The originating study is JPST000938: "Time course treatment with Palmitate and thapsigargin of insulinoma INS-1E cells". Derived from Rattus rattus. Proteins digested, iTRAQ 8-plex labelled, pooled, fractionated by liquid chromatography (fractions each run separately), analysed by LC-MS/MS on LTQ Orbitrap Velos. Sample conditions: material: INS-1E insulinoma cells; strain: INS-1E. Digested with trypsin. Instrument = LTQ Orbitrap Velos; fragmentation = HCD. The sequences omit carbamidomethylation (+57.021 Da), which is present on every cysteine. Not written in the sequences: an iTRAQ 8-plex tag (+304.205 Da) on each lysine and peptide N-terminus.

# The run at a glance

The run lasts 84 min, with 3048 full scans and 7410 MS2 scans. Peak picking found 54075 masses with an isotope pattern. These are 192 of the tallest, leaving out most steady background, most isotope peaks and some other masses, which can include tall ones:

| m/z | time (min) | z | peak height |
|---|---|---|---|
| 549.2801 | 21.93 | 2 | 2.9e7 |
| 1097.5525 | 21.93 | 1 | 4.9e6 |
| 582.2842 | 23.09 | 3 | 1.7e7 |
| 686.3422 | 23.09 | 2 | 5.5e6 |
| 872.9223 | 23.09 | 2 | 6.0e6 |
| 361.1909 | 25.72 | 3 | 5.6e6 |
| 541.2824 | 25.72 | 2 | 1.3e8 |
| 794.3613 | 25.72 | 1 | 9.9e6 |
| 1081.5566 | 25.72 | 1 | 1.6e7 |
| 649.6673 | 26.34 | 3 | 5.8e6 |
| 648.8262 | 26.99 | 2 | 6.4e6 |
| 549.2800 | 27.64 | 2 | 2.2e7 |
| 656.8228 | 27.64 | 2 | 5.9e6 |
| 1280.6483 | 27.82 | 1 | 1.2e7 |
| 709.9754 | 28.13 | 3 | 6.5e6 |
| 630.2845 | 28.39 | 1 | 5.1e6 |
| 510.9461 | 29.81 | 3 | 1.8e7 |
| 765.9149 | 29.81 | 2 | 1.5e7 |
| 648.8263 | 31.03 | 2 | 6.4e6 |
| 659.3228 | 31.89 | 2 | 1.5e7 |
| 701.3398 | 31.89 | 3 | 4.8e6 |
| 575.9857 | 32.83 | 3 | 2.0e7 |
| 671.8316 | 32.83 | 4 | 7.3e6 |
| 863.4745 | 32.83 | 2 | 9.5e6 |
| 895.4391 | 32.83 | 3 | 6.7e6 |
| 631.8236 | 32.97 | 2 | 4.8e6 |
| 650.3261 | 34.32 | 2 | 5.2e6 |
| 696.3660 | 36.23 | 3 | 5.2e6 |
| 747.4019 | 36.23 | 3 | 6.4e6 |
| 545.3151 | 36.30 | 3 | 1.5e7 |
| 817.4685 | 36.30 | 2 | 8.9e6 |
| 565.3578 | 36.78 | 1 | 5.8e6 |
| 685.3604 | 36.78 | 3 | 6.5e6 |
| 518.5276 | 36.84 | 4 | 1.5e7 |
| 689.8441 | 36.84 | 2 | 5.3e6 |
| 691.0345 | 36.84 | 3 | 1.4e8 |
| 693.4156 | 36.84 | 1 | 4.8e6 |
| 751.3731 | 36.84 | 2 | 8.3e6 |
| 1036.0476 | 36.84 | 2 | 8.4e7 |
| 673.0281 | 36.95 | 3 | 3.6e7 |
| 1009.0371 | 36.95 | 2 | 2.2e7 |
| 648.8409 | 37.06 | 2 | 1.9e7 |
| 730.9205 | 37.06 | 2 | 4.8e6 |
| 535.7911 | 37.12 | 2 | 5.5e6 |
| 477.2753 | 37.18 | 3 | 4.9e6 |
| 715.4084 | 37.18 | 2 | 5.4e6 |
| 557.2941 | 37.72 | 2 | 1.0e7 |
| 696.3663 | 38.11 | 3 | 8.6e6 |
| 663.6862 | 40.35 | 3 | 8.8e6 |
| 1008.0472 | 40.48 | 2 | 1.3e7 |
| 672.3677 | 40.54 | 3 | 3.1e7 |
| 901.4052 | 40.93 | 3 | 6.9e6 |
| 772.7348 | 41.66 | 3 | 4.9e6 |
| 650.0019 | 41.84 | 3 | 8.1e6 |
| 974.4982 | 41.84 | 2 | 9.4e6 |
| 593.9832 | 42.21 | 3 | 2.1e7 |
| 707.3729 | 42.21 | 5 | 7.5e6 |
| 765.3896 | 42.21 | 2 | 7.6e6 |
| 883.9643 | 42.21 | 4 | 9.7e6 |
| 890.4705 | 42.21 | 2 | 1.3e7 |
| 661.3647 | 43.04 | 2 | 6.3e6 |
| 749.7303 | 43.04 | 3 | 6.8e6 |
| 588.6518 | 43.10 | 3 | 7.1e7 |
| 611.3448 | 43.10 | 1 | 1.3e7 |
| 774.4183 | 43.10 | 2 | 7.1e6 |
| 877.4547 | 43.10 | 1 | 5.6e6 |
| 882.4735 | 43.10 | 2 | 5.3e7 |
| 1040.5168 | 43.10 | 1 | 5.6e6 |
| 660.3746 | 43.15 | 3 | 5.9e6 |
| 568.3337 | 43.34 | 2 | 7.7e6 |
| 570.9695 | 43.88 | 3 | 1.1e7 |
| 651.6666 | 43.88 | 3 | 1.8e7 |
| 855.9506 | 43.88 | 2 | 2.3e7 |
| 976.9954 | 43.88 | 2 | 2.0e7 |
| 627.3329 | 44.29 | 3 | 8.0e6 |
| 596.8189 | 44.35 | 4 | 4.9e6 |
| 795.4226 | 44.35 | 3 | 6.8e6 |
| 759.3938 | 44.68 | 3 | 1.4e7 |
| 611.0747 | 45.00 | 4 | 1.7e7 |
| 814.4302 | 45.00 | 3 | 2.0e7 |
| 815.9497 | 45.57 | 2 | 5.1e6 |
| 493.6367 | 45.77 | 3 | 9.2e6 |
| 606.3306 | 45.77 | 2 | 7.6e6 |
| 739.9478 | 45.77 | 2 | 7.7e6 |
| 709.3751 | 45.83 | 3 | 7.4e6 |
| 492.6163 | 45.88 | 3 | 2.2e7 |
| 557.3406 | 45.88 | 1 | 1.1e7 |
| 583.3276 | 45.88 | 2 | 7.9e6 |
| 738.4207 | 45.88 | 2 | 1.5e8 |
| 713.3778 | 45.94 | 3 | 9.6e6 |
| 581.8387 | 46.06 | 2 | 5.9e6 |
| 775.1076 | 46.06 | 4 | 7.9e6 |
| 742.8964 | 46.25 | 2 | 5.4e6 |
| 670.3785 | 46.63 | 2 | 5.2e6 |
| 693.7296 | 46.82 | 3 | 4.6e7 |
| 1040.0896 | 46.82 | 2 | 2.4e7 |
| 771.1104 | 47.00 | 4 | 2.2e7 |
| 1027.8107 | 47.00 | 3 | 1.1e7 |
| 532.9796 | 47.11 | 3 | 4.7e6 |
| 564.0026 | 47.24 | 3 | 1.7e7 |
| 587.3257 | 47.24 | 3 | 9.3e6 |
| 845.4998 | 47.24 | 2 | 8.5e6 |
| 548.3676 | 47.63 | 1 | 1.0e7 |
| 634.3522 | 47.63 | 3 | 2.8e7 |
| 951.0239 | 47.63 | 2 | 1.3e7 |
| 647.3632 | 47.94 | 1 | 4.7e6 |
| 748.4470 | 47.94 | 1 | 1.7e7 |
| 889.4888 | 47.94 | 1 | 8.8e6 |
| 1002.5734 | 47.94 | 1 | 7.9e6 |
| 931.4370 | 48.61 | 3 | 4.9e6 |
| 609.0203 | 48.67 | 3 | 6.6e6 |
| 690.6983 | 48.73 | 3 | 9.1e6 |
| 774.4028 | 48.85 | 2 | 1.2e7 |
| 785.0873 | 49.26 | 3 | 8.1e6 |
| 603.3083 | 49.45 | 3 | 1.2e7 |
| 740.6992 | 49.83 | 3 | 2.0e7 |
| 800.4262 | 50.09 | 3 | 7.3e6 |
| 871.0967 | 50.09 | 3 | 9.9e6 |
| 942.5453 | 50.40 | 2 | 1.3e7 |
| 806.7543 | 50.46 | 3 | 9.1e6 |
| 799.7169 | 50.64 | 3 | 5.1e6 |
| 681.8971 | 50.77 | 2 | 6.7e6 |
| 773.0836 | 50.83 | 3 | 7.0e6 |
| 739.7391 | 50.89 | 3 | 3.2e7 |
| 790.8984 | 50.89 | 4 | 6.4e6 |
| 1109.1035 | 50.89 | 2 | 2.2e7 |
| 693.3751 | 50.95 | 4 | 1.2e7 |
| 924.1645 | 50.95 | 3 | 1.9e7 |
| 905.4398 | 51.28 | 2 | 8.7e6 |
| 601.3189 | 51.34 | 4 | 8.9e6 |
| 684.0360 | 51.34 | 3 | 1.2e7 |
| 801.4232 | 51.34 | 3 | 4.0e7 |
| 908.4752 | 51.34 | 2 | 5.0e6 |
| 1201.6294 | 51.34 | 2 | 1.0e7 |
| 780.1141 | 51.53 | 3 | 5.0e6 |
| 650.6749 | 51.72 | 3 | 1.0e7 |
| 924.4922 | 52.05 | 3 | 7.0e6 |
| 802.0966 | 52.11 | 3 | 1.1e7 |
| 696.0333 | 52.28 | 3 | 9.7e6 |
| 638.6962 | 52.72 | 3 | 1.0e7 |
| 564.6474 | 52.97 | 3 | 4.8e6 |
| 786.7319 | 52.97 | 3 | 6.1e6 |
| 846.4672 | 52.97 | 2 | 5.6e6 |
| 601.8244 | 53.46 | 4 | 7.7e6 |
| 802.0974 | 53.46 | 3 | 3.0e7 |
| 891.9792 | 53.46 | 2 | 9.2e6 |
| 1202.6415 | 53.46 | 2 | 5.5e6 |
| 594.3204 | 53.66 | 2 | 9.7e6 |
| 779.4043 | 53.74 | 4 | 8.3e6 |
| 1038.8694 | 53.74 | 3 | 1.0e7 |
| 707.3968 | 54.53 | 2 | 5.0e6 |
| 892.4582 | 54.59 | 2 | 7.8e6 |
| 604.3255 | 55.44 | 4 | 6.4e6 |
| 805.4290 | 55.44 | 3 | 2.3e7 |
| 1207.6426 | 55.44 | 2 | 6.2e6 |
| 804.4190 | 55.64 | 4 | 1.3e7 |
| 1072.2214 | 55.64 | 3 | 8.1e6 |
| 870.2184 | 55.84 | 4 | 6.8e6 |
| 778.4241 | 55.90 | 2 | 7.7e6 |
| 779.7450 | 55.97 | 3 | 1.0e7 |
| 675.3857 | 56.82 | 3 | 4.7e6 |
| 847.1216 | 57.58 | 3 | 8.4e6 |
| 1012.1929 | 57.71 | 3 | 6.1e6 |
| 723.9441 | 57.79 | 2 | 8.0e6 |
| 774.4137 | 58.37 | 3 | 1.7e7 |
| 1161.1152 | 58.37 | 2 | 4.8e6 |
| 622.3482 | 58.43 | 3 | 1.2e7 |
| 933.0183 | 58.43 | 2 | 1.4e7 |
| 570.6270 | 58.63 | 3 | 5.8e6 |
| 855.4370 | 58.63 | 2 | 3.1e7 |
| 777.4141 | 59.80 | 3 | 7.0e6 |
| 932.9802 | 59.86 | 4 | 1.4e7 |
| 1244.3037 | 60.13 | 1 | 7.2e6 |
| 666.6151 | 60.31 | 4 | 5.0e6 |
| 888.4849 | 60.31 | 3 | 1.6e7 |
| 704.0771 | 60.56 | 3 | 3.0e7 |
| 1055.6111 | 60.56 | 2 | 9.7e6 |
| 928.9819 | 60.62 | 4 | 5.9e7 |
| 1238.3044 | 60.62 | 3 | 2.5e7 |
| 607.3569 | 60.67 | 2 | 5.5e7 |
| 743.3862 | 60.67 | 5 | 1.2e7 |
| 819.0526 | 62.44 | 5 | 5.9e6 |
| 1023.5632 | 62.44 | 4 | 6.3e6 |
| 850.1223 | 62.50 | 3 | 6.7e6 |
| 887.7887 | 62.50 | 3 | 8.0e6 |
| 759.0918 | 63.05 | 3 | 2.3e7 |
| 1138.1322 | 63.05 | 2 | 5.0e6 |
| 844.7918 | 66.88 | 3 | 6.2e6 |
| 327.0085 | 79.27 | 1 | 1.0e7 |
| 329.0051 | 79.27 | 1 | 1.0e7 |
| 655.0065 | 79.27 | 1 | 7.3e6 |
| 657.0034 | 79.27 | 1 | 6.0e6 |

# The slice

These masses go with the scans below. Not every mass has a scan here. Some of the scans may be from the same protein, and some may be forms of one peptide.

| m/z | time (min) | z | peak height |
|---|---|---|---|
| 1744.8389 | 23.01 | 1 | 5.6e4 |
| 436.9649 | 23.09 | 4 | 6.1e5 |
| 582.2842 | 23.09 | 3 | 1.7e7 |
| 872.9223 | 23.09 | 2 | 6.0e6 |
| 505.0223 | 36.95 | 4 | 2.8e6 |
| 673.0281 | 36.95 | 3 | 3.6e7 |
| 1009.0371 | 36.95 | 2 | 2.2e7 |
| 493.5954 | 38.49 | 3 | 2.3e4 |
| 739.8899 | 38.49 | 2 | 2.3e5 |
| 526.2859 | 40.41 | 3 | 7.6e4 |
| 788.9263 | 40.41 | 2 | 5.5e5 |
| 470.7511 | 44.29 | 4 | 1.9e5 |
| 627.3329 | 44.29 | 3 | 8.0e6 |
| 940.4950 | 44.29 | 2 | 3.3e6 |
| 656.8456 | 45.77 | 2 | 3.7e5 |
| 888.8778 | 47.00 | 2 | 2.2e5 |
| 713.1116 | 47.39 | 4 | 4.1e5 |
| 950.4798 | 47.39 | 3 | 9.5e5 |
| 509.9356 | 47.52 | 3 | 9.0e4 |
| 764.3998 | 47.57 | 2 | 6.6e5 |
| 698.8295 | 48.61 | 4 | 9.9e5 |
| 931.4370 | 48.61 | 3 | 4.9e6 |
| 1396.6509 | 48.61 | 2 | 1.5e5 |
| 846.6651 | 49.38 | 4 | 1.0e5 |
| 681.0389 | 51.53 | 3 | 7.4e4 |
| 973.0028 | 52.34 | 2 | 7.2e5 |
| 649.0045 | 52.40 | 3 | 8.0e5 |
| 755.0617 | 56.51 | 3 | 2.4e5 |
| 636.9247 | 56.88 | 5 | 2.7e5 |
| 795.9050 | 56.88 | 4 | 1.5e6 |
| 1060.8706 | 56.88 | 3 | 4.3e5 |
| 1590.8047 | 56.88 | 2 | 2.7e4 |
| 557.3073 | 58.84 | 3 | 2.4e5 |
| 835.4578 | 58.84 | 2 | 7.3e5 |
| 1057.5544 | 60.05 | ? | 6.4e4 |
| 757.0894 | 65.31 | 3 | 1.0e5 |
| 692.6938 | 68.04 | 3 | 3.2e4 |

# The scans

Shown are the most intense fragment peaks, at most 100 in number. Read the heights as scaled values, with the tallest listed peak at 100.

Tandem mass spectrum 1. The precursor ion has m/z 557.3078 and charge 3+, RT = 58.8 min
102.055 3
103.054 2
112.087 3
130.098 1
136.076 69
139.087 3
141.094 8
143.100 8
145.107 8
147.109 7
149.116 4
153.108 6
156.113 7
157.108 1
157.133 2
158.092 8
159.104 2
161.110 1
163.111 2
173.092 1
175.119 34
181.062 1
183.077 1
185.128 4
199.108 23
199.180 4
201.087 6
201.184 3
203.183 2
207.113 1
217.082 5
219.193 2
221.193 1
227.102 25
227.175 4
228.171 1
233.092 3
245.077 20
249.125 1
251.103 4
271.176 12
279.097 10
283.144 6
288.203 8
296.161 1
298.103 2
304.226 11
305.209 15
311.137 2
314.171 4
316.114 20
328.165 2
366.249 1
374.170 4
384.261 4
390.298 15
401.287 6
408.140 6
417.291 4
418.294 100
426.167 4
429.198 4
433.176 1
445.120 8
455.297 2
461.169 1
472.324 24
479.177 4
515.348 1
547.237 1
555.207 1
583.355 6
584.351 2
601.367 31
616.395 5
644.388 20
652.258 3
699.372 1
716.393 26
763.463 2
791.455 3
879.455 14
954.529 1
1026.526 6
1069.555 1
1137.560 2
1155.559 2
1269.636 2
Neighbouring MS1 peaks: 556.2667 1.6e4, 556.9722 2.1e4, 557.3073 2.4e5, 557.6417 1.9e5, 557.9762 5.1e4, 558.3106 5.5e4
Putative IDs:
  LPEFYDEALLR - 99%
Identified fragments: {"102.055": "imm(E)", "112.087": "imm(R-NH3)", "136.076": "imm(Y)", "157.108": "y1-H2O+", "157.133": "int(AL-CO)", "158.092": "y1-NH3+", "173.092": "int(EA-CO)", "175.119": "y1+", "183.077": "int(EA-H2O)", "185.128": "int(AL)", "199.108": "int(PE-CO)", "199.180": "int(LL-CO)", "201.087": "int(EA)", "217.082": "int(DE-CO)", "227.102": "int(PE)", "227.175": "int(LL)", "245.077": "int(DE)", "251.103": "int(YD-CO)", "271.176": "y2-NH3+", "279.097": "int(YD)", "283.144": "int(FY-CO)", "288.203": "y2+", "296.161": "int(EAL-H2O)", "298.103": "int(DEA-H2O)", "305.209": "intact tag", "311.137": "int(FY)", "314.171": "int(EAL)", "316.114": "int(DEA)", "374.170": "int(PEF)", "384.261": "y3-NH3+", "390.298": "a1+", "401.287": "y3+", "408.140": "int(YDE)", "418.294": "b1+", "426.167": "int(FYD)", "429.198": "int(DEAL)", "455.297": "y4-NH3+", "472.324": "y4+", "479.177": "int(YDEA)", "515.348": "b2+", "555.207": "int(EFYD)", "583.355": "y5-H2O+", "584.351": "y5-H2O+ isotope", "601.367": "y5+", "616.395": "a3+", "644.388": "b3+", "652.258": "int(PEFYD)", "699.372": "y6-NH3+", "716.393": "y6+", "763.463": "a4+", "791.455": "b4+", "879.455": "y7+", "954.529": "b5+", "1026.526": "y8+", "1069.555": "b6+", "1137.560": "y9-H2O+", "1155.559": "y9+", "1269.636": "b8+"}

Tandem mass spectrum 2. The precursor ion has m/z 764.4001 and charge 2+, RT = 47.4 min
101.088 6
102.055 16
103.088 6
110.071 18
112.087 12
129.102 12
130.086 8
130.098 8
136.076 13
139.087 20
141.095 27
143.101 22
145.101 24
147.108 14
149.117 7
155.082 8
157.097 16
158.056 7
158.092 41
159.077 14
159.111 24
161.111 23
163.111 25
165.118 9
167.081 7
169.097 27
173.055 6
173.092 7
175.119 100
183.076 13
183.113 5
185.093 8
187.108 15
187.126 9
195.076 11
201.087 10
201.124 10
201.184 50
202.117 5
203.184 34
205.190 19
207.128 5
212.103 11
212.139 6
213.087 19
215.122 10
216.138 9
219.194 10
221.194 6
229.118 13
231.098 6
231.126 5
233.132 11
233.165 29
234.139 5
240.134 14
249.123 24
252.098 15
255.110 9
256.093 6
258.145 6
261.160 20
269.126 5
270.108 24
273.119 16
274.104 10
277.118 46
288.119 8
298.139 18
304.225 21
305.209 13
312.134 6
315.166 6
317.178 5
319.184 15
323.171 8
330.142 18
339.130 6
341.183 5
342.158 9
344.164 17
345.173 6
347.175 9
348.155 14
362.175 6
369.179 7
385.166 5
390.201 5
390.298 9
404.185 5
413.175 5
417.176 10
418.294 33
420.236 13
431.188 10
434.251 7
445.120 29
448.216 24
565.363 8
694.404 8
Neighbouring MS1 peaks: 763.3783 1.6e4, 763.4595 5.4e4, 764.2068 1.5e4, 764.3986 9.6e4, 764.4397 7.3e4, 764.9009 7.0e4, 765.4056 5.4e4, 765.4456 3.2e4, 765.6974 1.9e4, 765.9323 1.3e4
Putative IDs:
  LFEASVETGDR - 99%
Identified fragments: {"102.055": "imm(E)", "112.087": "imm(R-NH3)", "158.092": "y1-NH3+", "175.119": "y1+", "273.119": "y2-NH3+", "305.209": "intact tag", "330.142": "y3-NH3+", "347.175": "y3+", "390.298": "a1+", "418.294": "b1+", "431.188": "y4-NH3+", "448.216": "y4+", "565.363": "b2+", "694.404": "b3+"}

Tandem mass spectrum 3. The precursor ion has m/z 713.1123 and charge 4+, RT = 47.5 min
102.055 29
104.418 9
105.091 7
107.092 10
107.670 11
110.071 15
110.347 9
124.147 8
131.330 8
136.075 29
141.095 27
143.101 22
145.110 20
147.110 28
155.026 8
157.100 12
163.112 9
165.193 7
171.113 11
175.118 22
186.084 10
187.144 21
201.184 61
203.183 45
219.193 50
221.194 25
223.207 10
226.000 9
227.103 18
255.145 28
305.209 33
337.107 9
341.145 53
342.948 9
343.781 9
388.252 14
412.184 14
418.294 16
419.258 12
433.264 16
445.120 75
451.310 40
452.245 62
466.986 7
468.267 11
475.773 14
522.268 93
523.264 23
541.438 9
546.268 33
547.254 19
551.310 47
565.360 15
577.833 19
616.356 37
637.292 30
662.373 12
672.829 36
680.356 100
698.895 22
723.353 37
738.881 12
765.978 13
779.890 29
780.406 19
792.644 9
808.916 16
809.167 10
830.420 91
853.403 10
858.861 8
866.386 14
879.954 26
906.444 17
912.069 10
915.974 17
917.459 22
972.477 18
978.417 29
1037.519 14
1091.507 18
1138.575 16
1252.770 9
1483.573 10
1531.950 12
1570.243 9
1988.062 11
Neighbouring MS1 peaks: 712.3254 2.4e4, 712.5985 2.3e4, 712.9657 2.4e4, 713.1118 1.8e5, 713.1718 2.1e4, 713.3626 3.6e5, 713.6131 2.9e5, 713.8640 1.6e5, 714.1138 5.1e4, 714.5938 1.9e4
Putative IDs:
  M(+15.99)VEPENAVTITPLRPEDDYSPR - 99%
Identified fragments: {"102.055": "imm(E)", "136.075": "imm(Y)", "175.118": "y1+", "255.145": "y2-NH3+", "305.209": "intact tag", "341.145": "int(PEN)", "412.184": "int(PENA)", "452.245": "b1+", "522.268": "y4+", "523.264": "y4+ isotope", "551.310": "b2+", "616.356": "b3-CH4SO+", "637.292": "y5+", "672.829": "y11++", "680.356": "b3+", "723.353": "y12++", "779.890": "y13++", "830.420": "y14++", "879.954": "y15++", "906.444": "b5+", "972.477": "y17++", "978.417": "y8+"}

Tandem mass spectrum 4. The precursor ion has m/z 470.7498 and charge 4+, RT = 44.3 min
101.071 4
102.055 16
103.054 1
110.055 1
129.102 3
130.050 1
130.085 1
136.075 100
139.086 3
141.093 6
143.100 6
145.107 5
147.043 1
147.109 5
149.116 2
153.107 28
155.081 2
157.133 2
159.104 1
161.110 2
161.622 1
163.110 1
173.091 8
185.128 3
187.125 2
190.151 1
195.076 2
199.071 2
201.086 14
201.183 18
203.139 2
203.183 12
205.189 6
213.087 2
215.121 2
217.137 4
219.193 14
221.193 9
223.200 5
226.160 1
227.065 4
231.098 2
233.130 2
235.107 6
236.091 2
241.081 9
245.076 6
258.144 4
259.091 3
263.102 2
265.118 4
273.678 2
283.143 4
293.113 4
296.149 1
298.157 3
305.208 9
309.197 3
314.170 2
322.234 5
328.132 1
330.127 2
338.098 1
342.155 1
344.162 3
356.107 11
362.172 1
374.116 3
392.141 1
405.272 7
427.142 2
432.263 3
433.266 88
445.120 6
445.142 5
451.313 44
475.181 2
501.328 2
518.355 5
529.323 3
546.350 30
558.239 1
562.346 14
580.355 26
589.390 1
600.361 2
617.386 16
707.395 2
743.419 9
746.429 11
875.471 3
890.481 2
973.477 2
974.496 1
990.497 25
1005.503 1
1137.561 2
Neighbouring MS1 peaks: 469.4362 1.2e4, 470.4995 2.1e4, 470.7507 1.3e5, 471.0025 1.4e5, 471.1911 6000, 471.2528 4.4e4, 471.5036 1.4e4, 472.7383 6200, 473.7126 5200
Putative IDs:
  QIAEEDFYEK - 99%
Identified fragments: {"101.071": "imm(Q)", "102.055": "imm(E)", "136.075": "imm(Y)", "157.133": "int(IA-CO)", "173.091": "int(AE-CO)", "185.128": "int(IA)", "201.086": "int(AE)", "226.160": "y1++", "227.065": "int(ED-H2O)", "231.098": "int(EE-CO)", "235.107": "int(DF-CO)", "241.081": "int(EE-H2O)", "245.076": "int(ED)", "259.091": "int(EE)", "263.102": "int(DF)", "265.118": "int(YE-CO)", "293.113": "int(YE)", "305.208": "intact tag", "314.170": "int(IAE)", "330.127": "int(AEE)", "356.107": "int(EED-H2O)", "374.116": "int(EED)", "392.141": "int(EDF)", "405.272": "a1+", "433.266": "b1+", "451.313": "y1+", "518.355": "a2+", "529.323": "b2-NH3+", "546.350": "b2+", "562.346": "y2-H2O+", "580.355": "y2+", "589.390": "a3+", "600.361": "b3-NH3+", "617.386": "b3+", "743.419": "y3+", "746.429": "b4+", "875.471": "b5+", "890.481": "y4+", "973.477": "b6-NH3+", "974.496": "b6-NH3+ isotope", "990.497": "b6+", "1005.503": "y5+", "1137.561": "b7+"}

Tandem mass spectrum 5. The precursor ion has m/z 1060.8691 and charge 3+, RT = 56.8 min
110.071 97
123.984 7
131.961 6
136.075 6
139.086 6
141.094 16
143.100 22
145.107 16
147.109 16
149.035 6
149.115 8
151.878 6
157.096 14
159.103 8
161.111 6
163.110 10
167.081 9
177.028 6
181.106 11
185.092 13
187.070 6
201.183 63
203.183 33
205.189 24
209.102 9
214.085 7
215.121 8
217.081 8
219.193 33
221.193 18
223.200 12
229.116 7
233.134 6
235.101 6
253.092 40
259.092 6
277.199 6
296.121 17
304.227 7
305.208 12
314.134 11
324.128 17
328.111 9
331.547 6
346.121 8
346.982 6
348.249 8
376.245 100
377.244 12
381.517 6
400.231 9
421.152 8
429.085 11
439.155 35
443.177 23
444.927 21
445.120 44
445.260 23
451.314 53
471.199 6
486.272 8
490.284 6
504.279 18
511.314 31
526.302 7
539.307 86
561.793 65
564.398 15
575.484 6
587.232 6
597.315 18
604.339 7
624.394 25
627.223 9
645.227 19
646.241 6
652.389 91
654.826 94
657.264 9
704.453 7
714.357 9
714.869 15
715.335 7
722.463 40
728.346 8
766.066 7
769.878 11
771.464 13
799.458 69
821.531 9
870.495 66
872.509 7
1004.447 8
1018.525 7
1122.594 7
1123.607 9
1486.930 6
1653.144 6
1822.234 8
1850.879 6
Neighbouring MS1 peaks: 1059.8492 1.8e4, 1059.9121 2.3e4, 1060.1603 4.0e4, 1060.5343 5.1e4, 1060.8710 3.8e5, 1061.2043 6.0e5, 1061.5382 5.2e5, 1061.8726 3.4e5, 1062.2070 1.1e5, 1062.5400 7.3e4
Putative IDs:
  AYLFAHDADFM(+15.99)PSEESDLVGTLK - 99%
Identified fragments: {"110.071": "imm(H)", "136.075": "imm(Y)", "157.096": "int(VG)", "167.081": "int(PS-H2O)", "181.106": "int(AH-CO)", "185.092": "int(PS)", "187.070": "int(DA)", "209.102": "int(AH)", "217.081": "int(SE)", "229.116": "int(DL)", "253.092": "int(HD)", "259.092": "int(EE)", "296.121": "int(PSE-H2O)", "305.208": "intact tag", "314.134": "int(PSE)", "324.128": "int(AHD)", "328.111": "int(SEE-H2O)", "346.121": "int(SEE)", "348.249": "a1+", "376.245": "b1+", "377.244": "b1+ isotope", "439.155": "int(HDAD)", "443.177": "int(PSEE)", "451.314": "y1+", "471.199": "int(FAHD)", "504.279": "b6++", "511.314": "a2+", "539.307": "b2+", "561.793": "b7++", "564.398": "y2+", "597.315": "b8++", "624.394": "a3+", "645.227": "int(PSEESD)", "646.241": "int(PSEESD) isotope", "652.389": "b3+", "654.826": "b9++", "704.453": "y4-H2O+", "722.463": "y4+", "771.464": "a4+", "799.458": "b4+", "821.531": "y5+", "870.495": "b5+"}

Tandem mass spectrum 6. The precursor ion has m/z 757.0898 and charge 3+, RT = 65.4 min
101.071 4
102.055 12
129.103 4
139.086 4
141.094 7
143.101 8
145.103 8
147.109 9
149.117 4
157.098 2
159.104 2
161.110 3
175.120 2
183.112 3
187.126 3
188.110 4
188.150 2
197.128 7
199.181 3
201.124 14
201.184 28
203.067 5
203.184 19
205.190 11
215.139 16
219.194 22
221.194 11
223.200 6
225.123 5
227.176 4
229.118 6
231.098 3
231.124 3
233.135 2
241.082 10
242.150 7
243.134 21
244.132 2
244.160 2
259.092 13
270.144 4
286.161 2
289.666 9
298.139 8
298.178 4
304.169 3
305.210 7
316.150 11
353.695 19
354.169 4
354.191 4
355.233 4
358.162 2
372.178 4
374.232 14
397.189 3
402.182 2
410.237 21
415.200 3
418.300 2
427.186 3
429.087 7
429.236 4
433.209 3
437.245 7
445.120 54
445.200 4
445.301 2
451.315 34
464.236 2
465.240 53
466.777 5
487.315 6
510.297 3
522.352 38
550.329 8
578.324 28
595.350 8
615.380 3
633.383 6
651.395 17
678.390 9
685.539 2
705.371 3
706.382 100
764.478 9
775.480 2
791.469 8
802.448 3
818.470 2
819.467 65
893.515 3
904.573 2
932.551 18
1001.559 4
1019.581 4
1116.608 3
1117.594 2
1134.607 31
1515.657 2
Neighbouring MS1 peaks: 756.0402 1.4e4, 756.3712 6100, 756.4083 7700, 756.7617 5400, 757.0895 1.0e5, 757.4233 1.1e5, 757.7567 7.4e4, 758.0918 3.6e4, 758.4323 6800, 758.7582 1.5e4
Putative IDs:
  CLQLLSDLEELEAK - 99%
Identified fragments: {"101.071": "imm(Q)", "102.055": "imm(E)", "183.112": "int(LS-H2O)", "199.181": "int(LL-CO)", "201.124": "int(LS)", "203.067": "int(SD)", "215.139": "int(LE-CO)", "225.123": "int(LE-H2O)", "227.176": "int(LL)", "229.118": "int(DL)", "231.098": "int(EE-CO)", "241.082": "int(EE-H2O)", "242.150": "int(LQ)", "243.134": "int(LE)", "244.132": "int(LE) isotope", "259.092": "int(EE)", "298.139": "int(LSD-H2O)", "305.210": "intact tag", "316.150": "int(LSD)", "354.169": "int(LEE-H2O)", "355.233": "int(LQL)", "358.162": "int(DLE)", "372.178": "int(LEE)", "374.232": "y4-NH3++", "429.236": "int(LLSD)", "437.245": "a1+", "451.315": "y1+", "465.240": "b1+", "522.352": "y2+", "550.329": "a2+", "578.324": "b2+", "633.383": "y3-H2O+", "651.395": "y3+", "678.390": "a3+", "706.382": "b3+", "764.478": "y4+", "791.469": "a4+", "819.467": "b4+", "893.515": "y5+", "932.551": "b5+", "1019.581": "b6+", "1134.607": "b7+"}

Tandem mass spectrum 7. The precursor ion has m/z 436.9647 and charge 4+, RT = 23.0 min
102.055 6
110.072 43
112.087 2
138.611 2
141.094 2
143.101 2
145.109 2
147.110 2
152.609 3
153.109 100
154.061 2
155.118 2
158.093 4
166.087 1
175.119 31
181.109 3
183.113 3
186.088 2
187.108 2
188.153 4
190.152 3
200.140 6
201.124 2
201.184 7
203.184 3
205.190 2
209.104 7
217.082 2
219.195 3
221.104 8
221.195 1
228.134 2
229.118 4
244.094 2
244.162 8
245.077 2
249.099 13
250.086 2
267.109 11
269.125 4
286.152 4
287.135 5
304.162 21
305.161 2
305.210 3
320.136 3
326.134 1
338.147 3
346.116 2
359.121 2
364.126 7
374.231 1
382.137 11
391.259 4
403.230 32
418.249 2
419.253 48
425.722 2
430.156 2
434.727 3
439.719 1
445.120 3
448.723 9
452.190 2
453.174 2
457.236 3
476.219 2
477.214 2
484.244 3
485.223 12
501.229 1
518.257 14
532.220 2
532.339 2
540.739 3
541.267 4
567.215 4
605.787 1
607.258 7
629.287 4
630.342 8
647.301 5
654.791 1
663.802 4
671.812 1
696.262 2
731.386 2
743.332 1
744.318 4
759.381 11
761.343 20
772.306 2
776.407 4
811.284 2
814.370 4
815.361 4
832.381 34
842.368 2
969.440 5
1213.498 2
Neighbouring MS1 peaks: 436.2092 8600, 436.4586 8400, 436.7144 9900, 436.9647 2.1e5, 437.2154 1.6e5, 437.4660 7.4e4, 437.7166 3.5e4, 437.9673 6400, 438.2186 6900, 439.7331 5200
Putative IDs:
  NIDEHANEDVER - 99%
Identified fragments: {"102.055": "imm(E)", "110.072": "imm(H)", "112.087": "imm(R-NH3)", "158.093": "y1-NH3+", "175.119": "y1+", "181.109": "int(HA-CO)", "186.088": "int(AN)", "201.124": "int(ID-CO)", "209.104": "int(HA)", "217.082": "int(DE-CO)", "229.118": "int(ID)", "244.094": "int(NE)", "245.077": "int(DE)", "249.099": "int(EH-H2O)", "267.109": "int(EH)", "286.152": "y2-H2O+", "287.135": "y2-NH3+", "304.162": "y2+", "305.161": "y2+ isotope", "305.210": "intact tag", "320.136": "int(EHA-H2O)", "338.147": "int(EHA)", "359.121": "int(NED)", "364.126": "int(DEH-H2O)", "382.137": "int(DEH)", "391.259": "a1+", "403.230": "y3+", "419.253": "b1+", "430.156": "int(ANED)", "448.723": "b5-NH3++", "452.190": "int(EHAN)", "453.174": "int(DEHA)", "457.236": "b5++", "476.219": "y8-H2O++", "484.244": "b6-NH3++", "485.223": "y8++", "501.229": "y4-NH3+", "518.257": "y4+", "532.339": "b2+", "540.739": "y9-H2O++", "541.267": "b7-NH3++", "605.787": "b8-NH3++", "607.258": "y10++", "629.287": "y5-H2O+", "630.342": "b3-NH3+", "647.301": "y5+", "654.791": "y11-H2O++", "663.802": "y11++", "671.812": "b9++", "743.332": "y6-H2O+", "744.318": "y6-NH3+", "759.381": "b4-NH3+", "761.343": "y6+", "776.407": "b4+", "814.370": "y7-H2O+", "815.361": "y7-NH3+", "832.381": "y7+", "969.440": "y8+", "1213.498": "y10+"}

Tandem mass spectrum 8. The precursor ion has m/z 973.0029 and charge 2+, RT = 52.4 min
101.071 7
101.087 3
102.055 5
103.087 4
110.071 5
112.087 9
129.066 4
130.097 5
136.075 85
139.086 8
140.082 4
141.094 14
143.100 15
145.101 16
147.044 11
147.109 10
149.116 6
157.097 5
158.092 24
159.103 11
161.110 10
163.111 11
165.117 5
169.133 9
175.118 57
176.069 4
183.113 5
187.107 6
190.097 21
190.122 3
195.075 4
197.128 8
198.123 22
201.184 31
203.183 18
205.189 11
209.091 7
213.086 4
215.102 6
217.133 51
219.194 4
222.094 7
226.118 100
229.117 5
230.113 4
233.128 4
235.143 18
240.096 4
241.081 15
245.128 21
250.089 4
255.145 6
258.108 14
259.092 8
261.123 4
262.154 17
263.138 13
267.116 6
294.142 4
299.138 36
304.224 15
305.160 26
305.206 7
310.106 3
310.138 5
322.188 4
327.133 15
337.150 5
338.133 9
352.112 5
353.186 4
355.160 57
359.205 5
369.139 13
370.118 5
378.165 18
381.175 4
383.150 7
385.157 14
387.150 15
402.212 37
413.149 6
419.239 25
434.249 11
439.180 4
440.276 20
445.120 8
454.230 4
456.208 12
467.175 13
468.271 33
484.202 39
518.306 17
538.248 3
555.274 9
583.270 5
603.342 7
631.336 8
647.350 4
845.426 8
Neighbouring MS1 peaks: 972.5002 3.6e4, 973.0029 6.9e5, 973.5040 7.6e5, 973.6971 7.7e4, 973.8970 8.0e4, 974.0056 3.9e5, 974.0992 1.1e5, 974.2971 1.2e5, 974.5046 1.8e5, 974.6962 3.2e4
Putative IDs:
  YYVDVPQEEVPFR - 99%
Identified fragments: {"101.071": "imm(Q)", "102.055": "imm(E)", "112.087": "imm(R-NH3)", "136.075": "imm(Y)", "158.092": "y1-NH3+", "175.118": "y1+", "305.160": "y2-NH3+", "305.206": "intact tag", "322.188": "y2+", "337.150": "int(PQE-H2O)", "355.160": "int(PQE)", "369.139": "int(QEE-H2O)", "378.165": "int(YVD)", "387.150": "int(QEE)", "402.212": "y3-NH3+", "419.239": "y3+", "440.276": "a1+", "454.230": "int(VPQE)", "468.271": "b1+", "484.202": "int(PQEE)", "518.306": "y4+", "583.270": "int(PQEEV)", "603.342": "a2+", "631.336": "b2+", "647.350": "y5+", "845.426": "b4+"}

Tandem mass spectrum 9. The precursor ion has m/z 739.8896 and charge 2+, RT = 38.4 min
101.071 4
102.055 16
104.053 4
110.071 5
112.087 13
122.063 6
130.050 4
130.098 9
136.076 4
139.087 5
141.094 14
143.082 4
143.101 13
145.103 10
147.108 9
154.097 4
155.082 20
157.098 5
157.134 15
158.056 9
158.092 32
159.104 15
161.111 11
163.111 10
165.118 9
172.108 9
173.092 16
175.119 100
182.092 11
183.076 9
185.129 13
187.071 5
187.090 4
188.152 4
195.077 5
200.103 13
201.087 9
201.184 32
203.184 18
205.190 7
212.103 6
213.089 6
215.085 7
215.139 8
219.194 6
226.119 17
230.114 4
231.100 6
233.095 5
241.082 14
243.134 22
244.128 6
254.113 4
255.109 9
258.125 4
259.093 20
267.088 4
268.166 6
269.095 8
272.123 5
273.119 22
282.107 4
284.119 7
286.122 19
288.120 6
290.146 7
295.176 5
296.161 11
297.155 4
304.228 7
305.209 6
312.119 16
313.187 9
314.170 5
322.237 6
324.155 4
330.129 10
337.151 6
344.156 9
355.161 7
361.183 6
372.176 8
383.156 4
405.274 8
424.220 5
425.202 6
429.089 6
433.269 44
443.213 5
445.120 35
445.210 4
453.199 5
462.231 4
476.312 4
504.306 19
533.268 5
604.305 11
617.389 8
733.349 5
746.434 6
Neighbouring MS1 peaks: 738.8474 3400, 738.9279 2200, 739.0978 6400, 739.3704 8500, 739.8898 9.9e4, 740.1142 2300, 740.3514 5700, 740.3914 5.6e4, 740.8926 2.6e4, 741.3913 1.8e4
Putative IDs:
  QALEEAATADR - 99%
Identified fragments: {"101.071": "imm(Q)", "102.055": "imm(E)", "112.087": "imm(R-NH3)", "158.092": "y1-NH3+", "175.119": "y1+", "226.119": "int(AAT-H2O)", "244.128": "int(AAT)", "254.113": "int(EAA-H2O)", "272.123": "int(EAA)", "273.119": "y2-NH3+", "288.120": "int(TAD)", "290.146": "y2+", "296.161": "int(ALE-H2O)", "305.209": "intact tag", "312.119": "int(EEA-H2O)", "314.170": "int(ALE)", "330.129": "int(EEA)", "344.156": "y3-NH3+", "361.183": "y3+", "372.176": "int(LEE)", "405.274": "a1+", "433.269": "b1+", "443.213": "int(ALEE)", "462.231": "y4+", "476.312": "a2+", "504.306": "b2+", "533.268": "y5+", "604.305": "y6+", "617.389": "b3+", "733.349": "y7+", "746.434": "b4+"}

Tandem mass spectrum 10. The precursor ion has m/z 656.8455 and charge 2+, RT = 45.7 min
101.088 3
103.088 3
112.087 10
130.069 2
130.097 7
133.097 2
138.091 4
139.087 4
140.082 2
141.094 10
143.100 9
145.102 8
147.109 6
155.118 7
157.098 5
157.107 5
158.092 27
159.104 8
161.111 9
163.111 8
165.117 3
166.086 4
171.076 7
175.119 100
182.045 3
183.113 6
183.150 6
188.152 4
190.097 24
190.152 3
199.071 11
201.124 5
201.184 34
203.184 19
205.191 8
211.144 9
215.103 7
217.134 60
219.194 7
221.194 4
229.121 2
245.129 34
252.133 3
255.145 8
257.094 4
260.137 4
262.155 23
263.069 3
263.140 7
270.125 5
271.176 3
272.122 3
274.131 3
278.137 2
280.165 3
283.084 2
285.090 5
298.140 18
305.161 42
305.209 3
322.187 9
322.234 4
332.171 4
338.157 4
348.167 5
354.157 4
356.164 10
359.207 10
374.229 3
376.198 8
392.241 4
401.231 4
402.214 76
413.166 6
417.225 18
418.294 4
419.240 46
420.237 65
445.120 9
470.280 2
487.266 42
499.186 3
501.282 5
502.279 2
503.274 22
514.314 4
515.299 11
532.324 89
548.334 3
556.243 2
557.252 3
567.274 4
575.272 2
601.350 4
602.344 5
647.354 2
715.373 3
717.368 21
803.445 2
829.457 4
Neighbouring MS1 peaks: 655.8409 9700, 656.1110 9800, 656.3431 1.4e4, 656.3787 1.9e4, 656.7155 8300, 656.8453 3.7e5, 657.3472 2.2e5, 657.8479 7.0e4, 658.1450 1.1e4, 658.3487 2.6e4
Putative IDs:
  DM(+15.99)VDIPFR - 99%
Identified fragments: {"112.087": "imm(R-NH3)", "157.107": "y1-H2O+", "158.092": "y1-NH3+", "175.119": "y1+", "183.150": "int(IP-CO)", "201.124": "int(DI-CO)", "211.144": "int(IP)", "215.103": "int(VD)", "217.134": "int(PF-CO)", "229.121": "int(DI)", "245.129": "int(PF)", "305.161": "y2-NH3+", "305.209": "intact tag", "322.187": "y2+", "392.241": "a1+", "401.231": "y3-H2O+", "402.214": "y3-NH3+", "419.240": "y3+", "420.237": "b1+", "503.274": "b2-CH4SO+", "514.314": "y4-H2O+", "515.299": "y4-NH3+", "532.324": "y4+", "567.274": "b2+", "602.344": "b3-CH4SO+", "647.354": "y5+", "717.368": "b4-CH4SO+", "829.457": "y7-CH4SO+"}

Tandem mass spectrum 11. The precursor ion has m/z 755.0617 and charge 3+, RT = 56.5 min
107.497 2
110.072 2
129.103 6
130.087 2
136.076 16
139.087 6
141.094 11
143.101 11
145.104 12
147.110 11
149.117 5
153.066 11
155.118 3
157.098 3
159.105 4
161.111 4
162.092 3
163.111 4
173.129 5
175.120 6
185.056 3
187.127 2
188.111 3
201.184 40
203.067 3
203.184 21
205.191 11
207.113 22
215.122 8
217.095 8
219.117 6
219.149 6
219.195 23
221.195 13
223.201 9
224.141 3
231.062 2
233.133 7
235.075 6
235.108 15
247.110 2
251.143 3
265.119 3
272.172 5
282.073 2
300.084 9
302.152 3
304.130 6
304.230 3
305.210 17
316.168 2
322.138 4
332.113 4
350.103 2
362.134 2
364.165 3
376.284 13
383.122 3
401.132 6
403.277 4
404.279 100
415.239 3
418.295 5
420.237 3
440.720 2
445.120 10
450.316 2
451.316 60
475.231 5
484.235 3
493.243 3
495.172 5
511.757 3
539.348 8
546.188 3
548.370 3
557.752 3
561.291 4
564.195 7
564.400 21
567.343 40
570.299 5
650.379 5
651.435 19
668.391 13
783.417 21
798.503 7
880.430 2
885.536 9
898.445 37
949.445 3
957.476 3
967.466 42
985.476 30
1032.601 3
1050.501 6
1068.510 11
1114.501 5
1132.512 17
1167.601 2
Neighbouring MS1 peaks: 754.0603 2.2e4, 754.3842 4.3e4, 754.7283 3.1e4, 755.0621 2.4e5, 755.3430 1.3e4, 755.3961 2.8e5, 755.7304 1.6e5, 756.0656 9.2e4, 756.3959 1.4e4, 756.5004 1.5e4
Putative IDs:
  VYTDDSM(+15.99)VFSFSLK - 99%
Identified fragments: {"136.076": "imm(Y)", "185.056": "int(DS-H2O)", "203.067": "int(DS)", "207.113": "int(FS-CO)", "217.095": "int(FS-H2O)", "219.117": "int(M(+15.99)V-CO)", "231.062": "int(DD)", "235.075": "int(SM(+15.99))", "235.108": "int(FS)", "247.110": "int(M(+15.99)V)", "265.119": "int(YT)", "304.130": "int(SFS-H2O)", "305.210": "intact tag", "322.138": "int(SFS)", "332.113": "int(TDD)", "350.103": "int(DSM(+15.99))", "376.284": "a1+", "404.279": "b1+", "451.316": "y1+", "495.172": "int(YTDD)", "539.348": "a2+", "564.400": "y2+", "567.343": "b2+", "650.379": "b3-H2O+", "651.435": "y3+", "668.391": "b3+", "783.417": "b4+", "798.503": "y4+", "880.430": "b5-H2O+", "885.536": "y5+", "898.445": "b5+", "957.476": "a6+", "967.466": "b6-H2O+", "985.476": "b6+", "1032.601": "y6+", "1068.510": "b7-CH4SO+", "1114.501": "b7-H2O+", "1132.512": "b7+"}

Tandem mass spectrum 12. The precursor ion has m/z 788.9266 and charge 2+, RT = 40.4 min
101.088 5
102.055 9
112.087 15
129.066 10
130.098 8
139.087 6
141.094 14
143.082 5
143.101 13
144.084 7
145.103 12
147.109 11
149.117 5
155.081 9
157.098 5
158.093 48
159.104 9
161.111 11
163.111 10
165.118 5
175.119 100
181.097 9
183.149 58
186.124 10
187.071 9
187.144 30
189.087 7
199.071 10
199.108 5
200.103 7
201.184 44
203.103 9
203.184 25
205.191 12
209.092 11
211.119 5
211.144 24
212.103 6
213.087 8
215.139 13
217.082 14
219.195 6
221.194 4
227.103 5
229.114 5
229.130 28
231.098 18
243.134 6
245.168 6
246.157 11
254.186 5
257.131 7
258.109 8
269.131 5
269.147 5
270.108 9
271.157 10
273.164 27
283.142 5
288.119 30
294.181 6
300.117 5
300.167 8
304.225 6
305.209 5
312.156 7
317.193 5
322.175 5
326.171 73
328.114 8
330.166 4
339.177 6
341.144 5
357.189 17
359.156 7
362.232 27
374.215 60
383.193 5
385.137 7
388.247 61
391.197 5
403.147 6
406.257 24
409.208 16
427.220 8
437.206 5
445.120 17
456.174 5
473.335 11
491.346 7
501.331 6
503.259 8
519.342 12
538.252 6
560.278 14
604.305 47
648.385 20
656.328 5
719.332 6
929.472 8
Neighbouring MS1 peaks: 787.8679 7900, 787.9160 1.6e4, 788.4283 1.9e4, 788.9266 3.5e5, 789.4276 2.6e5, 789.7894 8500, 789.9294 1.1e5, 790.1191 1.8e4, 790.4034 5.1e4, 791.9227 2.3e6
Putative IDs:
  TLEPLDTEGAAR - 99%
Identified fragments: {"102.055": "imm(E)", "112.087": "imm(R-NH3)", "158.093": "y1-NH3+", "175.119": "y1+", "200.103": "int(GAA)", "229.130": "y2-NH3+", "246.157": "y2+", "258.109": "int(EGA)", "270.108": "int(TEG-H2O)", "288.119": "int(TEG)", "300.167": "y3-NH3+", "305.209": "intact tag", "312.156": "int(LDT-H2O)", "317.193": "y3+", "326.171": "int(PLD)", "330.166": "int(LDT)", "357.189": "y4-NH3+", "359.156": "int(TEGA)", "374.215": "y4+", "403.147": "int(DTEG)", "406.257": "b1+", "427.220": "int(PLDT)", "491.346": "a2+", "501.331": "b2-H2O+", "503.259": "y5+", "519.342": "b2+", "604.305": "y6+", "648.385": "b3+", "719.332": "y7+", "929.472": "y9+"}

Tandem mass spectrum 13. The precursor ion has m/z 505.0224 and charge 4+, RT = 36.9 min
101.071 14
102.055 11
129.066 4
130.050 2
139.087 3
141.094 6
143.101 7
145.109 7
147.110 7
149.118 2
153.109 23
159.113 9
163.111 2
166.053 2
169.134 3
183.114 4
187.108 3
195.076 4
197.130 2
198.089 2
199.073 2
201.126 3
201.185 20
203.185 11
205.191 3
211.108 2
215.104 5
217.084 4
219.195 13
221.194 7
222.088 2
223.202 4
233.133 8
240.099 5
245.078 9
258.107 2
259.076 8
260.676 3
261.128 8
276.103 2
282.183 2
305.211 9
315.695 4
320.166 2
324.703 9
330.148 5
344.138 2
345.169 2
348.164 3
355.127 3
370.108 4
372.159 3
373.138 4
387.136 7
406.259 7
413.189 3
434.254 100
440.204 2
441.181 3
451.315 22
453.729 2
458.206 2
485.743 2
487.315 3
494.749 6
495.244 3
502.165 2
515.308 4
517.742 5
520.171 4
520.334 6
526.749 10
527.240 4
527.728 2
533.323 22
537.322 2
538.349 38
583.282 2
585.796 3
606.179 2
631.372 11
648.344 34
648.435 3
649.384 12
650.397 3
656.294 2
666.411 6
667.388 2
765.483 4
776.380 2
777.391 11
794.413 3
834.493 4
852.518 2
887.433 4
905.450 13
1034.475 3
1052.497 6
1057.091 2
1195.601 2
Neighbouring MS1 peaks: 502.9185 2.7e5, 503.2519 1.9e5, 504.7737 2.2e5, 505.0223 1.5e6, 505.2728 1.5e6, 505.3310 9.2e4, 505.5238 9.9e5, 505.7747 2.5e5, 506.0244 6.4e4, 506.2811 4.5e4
Putative IDs:
  EVDEQM(+15.99)LSVQSK - 99%
Identified fragments: {"101.071": "imm(Q)", "102.055": "imm(E)", "159.113": "int(SV-CO)", "183.114": "int(LS-H2O)", "187.108": "int(SV)", "201.126": "int(LS)", "215.104": "int(VD)", "217.084": "int(DE-CO)", "233.133": "int(M(+15.99)L-CO)", "240.099": "int(EQ-H2O)", "245.078": "int(DE)", "258.107": "int(EQ)", "260.676": "y2-H2O++", "261.128": "int(M(+15.99)L)", "276.103": "int(QM(+15.99))", "305.211": "intact tag", "324.703": "y3-H2O++", "330.148": "int(M(+15.99)LS-H2O)", "348.164": "int(M(+15.99)LS)", "355.127": "int(DEQ-H2O)", "373.138": "int(DEQ)", "406.259": "a1+", "434.254": "b1+", "451.315": "y1+", "515.308": "b2-H2O+", "520.171": "int(DEQM(+15.99))", "520.334": "y2-H2O+", "533.323": "b2+", "538.349": "y2+", "648.344": "b3+", "649.384": "y3-NH3+", "650.397": "y3-NH3+ isotope", "666.411": "y3+", "765.483": "y4+", "777.391": "b4+", "834.493": "y5-H2O+", "852.518": "y5+", "887.433": "b5-H2O+", "905.450": "b5+", "1034.475": "b6-H2O+", "1052.497": "b6+"}

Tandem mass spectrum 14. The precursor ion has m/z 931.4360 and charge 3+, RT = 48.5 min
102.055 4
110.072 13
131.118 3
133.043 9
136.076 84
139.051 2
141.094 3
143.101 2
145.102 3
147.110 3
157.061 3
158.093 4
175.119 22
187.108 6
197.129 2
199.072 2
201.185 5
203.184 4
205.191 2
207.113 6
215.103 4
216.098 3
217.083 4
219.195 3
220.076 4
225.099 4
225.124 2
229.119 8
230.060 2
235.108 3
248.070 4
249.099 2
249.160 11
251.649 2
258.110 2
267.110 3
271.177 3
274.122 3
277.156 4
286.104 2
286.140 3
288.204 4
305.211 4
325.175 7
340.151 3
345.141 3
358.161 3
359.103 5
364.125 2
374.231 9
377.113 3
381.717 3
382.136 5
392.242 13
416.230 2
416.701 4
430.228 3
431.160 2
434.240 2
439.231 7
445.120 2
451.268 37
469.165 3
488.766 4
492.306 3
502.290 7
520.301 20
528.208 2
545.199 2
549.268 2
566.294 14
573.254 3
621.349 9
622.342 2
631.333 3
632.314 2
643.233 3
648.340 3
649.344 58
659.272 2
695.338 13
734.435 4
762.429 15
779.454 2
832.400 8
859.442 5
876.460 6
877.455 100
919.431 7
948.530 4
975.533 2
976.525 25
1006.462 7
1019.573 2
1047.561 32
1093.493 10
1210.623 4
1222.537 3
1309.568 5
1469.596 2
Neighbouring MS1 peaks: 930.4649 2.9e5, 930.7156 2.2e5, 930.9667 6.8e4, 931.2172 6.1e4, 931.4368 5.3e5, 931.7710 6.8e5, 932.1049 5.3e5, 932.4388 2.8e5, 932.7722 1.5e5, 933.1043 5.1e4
Putative IDs:
  SQEIDVAYICSESSSHEDYIR - 99%
Identified fragments: {"102.055": "imm(E)", "110.072": "imm(H)", "133.043": "imm(C(cam))", "136.076": "imm(Y)", "158.093": "y1-NH3+", "175.119": "y1+", "187.108": "int(DV-CO)", "199.072": "int(SE-H2O)", "207.113": "int(AY-CO)", "215.103": "int(DV)", "217.083": "int(SE)", "220.076": "int(CS-CO)", "225.099": "int(SH)", "229.119": "int(ID)", "230.060": "int(CS-H2O)", "235.108": "int(AY)", "248.070": "int(CS)", "249.099": "int(HE-H2O)", "249.160": "int(YI-CO)", "258.110": "int(QE)", "267.110": "int(HE)", "271.177": "y2-NH3+", "274.122": "int(IC)", "277.156": "int(YI)", "286.140": "int(DVA)", "288.204": "y2+", "305.211": "intact tag", "340.151": "int(EID-H2O)", "358.161": "int(EID)", "359.103": "int(CSE-H2O)", "364.125": "int(HED-H2O)", "377.113": "int(CSE)", "382.136": "int(HED)", "392.242": "b1+", "416.701": "y6++", "434.240": "y3-NH3+", "451.268": "y3+", "469.165": "int(SHED)", "492.306": "a2+", "502.290": "b2-H2O+", "520.301": "b2+", "545.199": "int(HEDY)", "549.268": "y4-NH3+", "566.294": "y4+", "621.349": "a3+", "622.342": "a3+ isotope", "631.333": "b3-H2O+", "632.314": "b3-NH3+", "649.344": "b3+", "695.338": "y5+", "734.435": "a4+", "762.429": "b4+", "832.400": "y6+", "859.442": "b5-H2O+", "877.455": "b5+", "919.431": "y7+", "948.530": "a6+", "976.525": "b6+", "1006.462": "y8+", "1019.573": "a7+", "1047.561": "b7+", "1093.493": "y9+", "1210.623": "b8+", "1222.537": "y10+", "1309.568": "y11+", "1469.596": "y12+"}

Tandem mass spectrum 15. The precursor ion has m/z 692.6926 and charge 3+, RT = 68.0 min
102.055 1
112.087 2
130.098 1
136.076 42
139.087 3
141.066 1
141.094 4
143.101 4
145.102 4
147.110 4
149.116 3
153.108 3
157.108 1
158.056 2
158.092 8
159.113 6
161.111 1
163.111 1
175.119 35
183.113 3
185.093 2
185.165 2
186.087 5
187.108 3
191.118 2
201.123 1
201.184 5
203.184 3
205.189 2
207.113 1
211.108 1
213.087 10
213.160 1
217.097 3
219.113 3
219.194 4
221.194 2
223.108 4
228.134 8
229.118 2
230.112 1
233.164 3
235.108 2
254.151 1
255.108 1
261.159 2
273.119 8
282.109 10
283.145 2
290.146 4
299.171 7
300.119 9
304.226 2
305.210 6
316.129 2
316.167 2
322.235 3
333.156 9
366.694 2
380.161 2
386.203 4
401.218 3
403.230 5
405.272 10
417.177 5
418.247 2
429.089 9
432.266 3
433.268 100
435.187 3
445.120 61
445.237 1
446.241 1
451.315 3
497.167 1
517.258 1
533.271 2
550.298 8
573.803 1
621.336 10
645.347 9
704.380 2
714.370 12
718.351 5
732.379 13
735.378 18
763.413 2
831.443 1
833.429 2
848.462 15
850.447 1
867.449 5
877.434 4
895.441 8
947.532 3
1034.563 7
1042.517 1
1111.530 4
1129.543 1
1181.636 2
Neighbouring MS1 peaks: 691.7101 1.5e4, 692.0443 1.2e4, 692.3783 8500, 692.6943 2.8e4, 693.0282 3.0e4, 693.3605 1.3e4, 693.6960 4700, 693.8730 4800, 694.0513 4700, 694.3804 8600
Putative IDs:
  QPDSYFSVLNAFLDR - 99%
Identified fragments: {"112.087": "imm(R-NH3)", "136.076": "imm(Y)", "157.108": "y1-H2O+", "158.092": "y1-NH3+", "159.113": "int(SV-CO)", "175.119": "y1+", "185.093": "int(PD-CO)", "185.165": "int(VL-CO)", "186.087": "int(NA)", "187.108": "int(SV)", "191.118": "int(AF-CO)", "201.123": "int(LD-CO)", "207.113": "int(FS-CO)", "213.087": "int(PD)", "213.160": "int(VL)", "217.097": "int(FS-H2O)", "219.113": "int(AF)", "228.134": "int(LN)", "229.118": "int(LD)", "233.164": "int(FL-CO)", "235.108": "int(FS)", "261.159": "int(FL)", "273.119": "y2-NH3+", "282.109": "int(PDS-H2O)", "290.146": "y2+", "299.171": "int(LNA)", "300.119": "int(PDS)", "305.210": "intact tag", "333.156": "int(NAF)", "386.203": "y3-NH3+", "403.230": "y3+", "405.272": "a1+", "433.268": "b1+", "446.241": "int(LNAF)", "533.271": "y4-NH3+", "550.298": "y4+", "621.336": "y5+", "645.347": "b3+", "704.380": "a4+", "714.370": "b4-H2O+", "718.351": "y6-NH3+", "732.379": "b4+", "735.378": "y6+", "831.443": "y7-NH3+", "848.462": "y7+", "867.449": "a5+", "877.434": "b5-H2O+", "895.441": "b5+", "947.532": "y8+", "1034.563": "y9+", "1042.517": "b6+", "1111.530": "b7-H2O+", "1129.543": "b7+", "1181.636": "y10+"}

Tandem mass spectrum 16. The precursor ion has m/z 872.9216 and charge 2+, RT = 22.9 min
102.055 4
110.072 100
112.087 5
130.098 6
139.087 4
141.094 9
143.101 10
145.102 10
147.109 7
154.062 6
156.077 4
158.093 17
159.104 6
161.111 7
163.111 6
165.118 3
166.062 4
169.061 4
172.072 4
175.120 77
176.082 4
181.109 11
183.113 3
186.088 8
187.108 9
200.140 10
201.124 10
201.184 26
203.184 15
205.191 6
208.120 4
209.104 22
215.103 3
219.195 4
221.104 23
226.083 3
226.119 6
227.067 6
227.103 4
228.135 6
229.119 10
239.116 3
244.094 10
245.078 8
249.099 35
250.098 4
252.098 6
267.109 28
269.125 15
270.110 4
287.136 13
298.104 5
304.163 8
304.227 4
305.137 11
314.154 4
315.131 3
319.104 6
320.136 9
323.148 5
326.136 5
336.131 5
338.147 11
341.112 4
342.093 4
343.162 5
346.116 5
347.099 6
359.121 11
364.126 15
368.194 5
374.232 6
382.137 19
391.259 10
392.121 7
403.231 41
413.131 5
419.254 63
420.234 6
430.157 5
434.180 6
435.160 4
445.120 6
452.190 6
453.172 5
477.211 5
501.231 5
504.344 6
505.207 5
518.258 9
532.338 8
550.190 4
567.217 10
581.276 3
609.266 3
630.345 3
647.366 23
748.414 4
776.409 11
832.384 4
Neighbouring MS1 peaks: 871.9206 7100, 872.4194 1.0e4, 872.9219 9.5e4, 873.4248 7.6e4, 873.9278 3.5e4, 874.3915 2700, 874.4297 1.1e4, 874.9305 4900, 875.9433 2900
The same neutral mass as scan 7, at another charge and at about the same time. The peaks in common include scan 7's b1+, b2+, b4+, y1+, y2+, y3+, y4+ and y7+.
Putative IDs:
  NIDEHANEDVER - 99%
Identified fragments: {"102.055": "imm(E)", "110.072": "imm(H)", "112.087": "imm(R-NH3)", "158.093": "y1-NH3+", "175.120": "y1+", "287.136": "y2-NH3+", "304.163": "y2+", "315.131": "int(ANE)", "320.136": "int(EHA-H2O)", "323.148": "int(HAN)", "338.147": "int(EHA)", "341.112": "int(NED-H2O)", "359.121": "int(NED)", "364.126": "int(DEH-H2O)", "382.137": "int(DEH)", "391.259": "a1+", "403.231": "y3+", "419.254": "b1+", "430.157": "int(ANED)", "452.190": "int(EHAN)", "453.172": "int(DEHA)", "501.231": "y4-NH3+", "504.344": "a2+", "518.258": "y4+", "532.338": "b2+", "630.345": "b3-NH3+", "647.366": "b3+", "748.414": "a4+", "776.409": "b4+", "832.384": "y7+"}

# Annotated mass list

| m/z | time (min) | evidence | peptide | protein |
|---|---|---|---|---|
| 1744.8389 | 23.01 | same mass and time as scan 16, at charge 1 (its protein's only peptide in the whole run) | NIDEHANEDVER | Rab10 (rests on one peptide) |
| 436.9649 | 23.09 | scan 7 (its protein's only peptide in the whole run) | NIDEHANEDVER | Rab10 (rests on one peptide) |
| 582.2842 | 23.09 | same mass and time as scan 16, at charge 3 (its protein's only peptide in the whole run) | NIDEHANEDVER | Rab10 (rests on one peptide) |
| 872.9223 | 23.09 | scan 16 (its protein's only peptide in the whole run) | NIDEHANEDVER | Rab10 (rests on one peptide) |
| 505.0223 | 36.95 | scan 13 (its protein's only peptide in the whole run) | EVDEQM(+15.99)LSVQSK | Tubb4a (rests on one peptide) |
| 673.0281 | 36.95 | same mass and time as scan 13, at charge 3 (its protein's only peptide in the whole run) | EVDEQM(+15.99)LSVQSK | Tubb4a (rests on one peptide) |
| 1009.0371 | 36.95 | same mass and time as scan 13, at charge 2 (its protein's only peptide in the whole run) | EVDEQM(+15.99)LSVQSK | Tubb4a (rests on one peptide) |
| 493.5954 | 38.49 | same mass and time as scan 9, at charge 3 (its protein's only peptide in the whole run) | QALEEAATADR | Cdca8 (rests on one peptide) |
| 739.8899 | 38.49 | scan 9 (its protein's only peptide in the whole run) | QALEEAATADR | Cdca8 (rests on one peptide) |
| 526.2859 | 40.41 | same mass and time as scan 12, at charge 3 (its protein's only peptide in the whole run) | TLEPLDTEGAAR | Hdac7 (rests on one peptide) |
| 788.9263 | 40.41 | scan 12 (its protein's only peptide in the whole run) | TLEPLDTEGAAR | Hdac7 (rests on one peptide) |
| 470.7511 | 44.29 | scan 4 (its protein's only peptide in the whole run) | QIAEEDFYEK | Mcm7 (rests on one peptide) |
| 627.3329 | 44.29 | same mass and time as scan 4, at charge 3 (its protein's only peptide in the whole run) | QIAEEDFYEK | Mcm7 (rests on one peptide) |
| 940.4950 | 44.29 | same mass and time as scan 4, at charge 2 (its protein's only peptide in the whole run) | QIAEEDFYEK | Mcm7 (rests on one peptide) |
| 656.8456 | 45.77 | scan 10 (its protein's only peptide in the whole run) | DM(+15.99)VDIPFR | Exd2 (rests on one peptide) |
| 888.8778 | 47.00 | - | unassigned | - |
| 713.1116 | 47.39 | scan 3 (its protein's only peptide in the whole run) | M(+15.99)VEPENAVTITPLRPEDDYSPR | Scrib (rests on one peptide) |
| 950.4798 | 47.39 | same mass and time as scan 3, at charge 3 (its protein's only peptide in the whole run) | M(+15.99)VEPENAVTITPLRPEDDYSPR | Scrib (rests on one peptide) |
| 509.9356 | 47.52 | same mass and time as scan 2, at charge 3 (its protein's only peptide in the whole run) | LFEASVETGDR | Lap3 (rests on one peptide) |
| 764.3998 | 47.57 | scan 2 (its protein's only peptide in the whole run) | LFEASVETGDR | Lap3 (rests on one peptide) |
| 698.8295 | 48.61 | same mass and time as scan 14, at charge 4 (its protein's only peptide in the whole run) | SQEIDVAYICSESSSHEDYIR | Blvra (rests on one peptide) |
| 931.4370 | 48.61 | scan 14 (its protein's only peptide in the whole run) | SQEIDVAYICSESSSHEDYIR | Blvra (rests on one peptide) |
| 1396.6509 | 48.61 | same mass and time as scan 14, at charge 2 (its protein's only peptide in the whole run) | SQEIDVAYICSESSSHEDYIR | Blvra (rests on one peptide) |
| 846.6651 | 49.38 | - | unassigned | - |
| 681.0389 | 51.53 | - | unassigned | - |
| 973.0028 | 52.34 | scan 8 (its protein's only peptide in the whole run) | YYVDVPQEEVPFR | Tbcel (rests on one peptide) |
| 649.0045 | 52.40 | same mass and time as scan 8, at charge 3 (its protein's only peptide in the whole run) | YYVDVPQEEVPFR | Tbcel (rests on one peptide) |
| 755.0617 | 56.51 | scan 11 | VYTDDSM(+15.99)VFSFSLK | Vps13a |
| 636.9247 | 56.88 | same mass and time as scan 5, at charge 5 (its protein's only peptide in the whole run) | AYLFAHDADFM(+15.99)PSEESDLVGTLK | Tsr1 (rests on one peptide) |
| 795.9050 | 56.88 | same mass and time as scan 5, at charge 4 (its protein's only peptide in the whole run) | AYLFAHDADFM(+15.99)PSEESDLVGTLK | Tsr1 (rests on one peptide) |
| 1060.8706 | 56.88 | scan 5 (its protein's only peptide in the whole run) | AYLFAHDADFM(+15.99)PSEESDLVGTLK | Tsr1 (rests on one peptide) |
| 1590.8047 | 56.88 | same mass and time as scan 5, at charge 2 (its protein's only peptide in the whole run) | AYLFAHDADFM(+15.99)PSEESDLVGTLK | Tsr1 (rests on one peptide) |
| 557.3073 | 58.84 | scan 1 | LPEFYDEALLR | Ube3c |
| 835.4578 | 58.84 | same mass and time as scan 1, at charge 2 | LPEFYDEALLR | Ube3c |
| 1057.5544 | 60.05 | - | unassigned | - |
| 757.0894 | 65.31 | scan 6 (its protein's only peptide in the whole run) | CLQLLSDLEELEAK | Ccdc115 (rests on one peptide) |
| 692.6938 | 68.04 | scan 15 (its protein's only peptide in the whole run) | QPDSYFSVLNAFLDR | Atg4b (rests on one peptide) |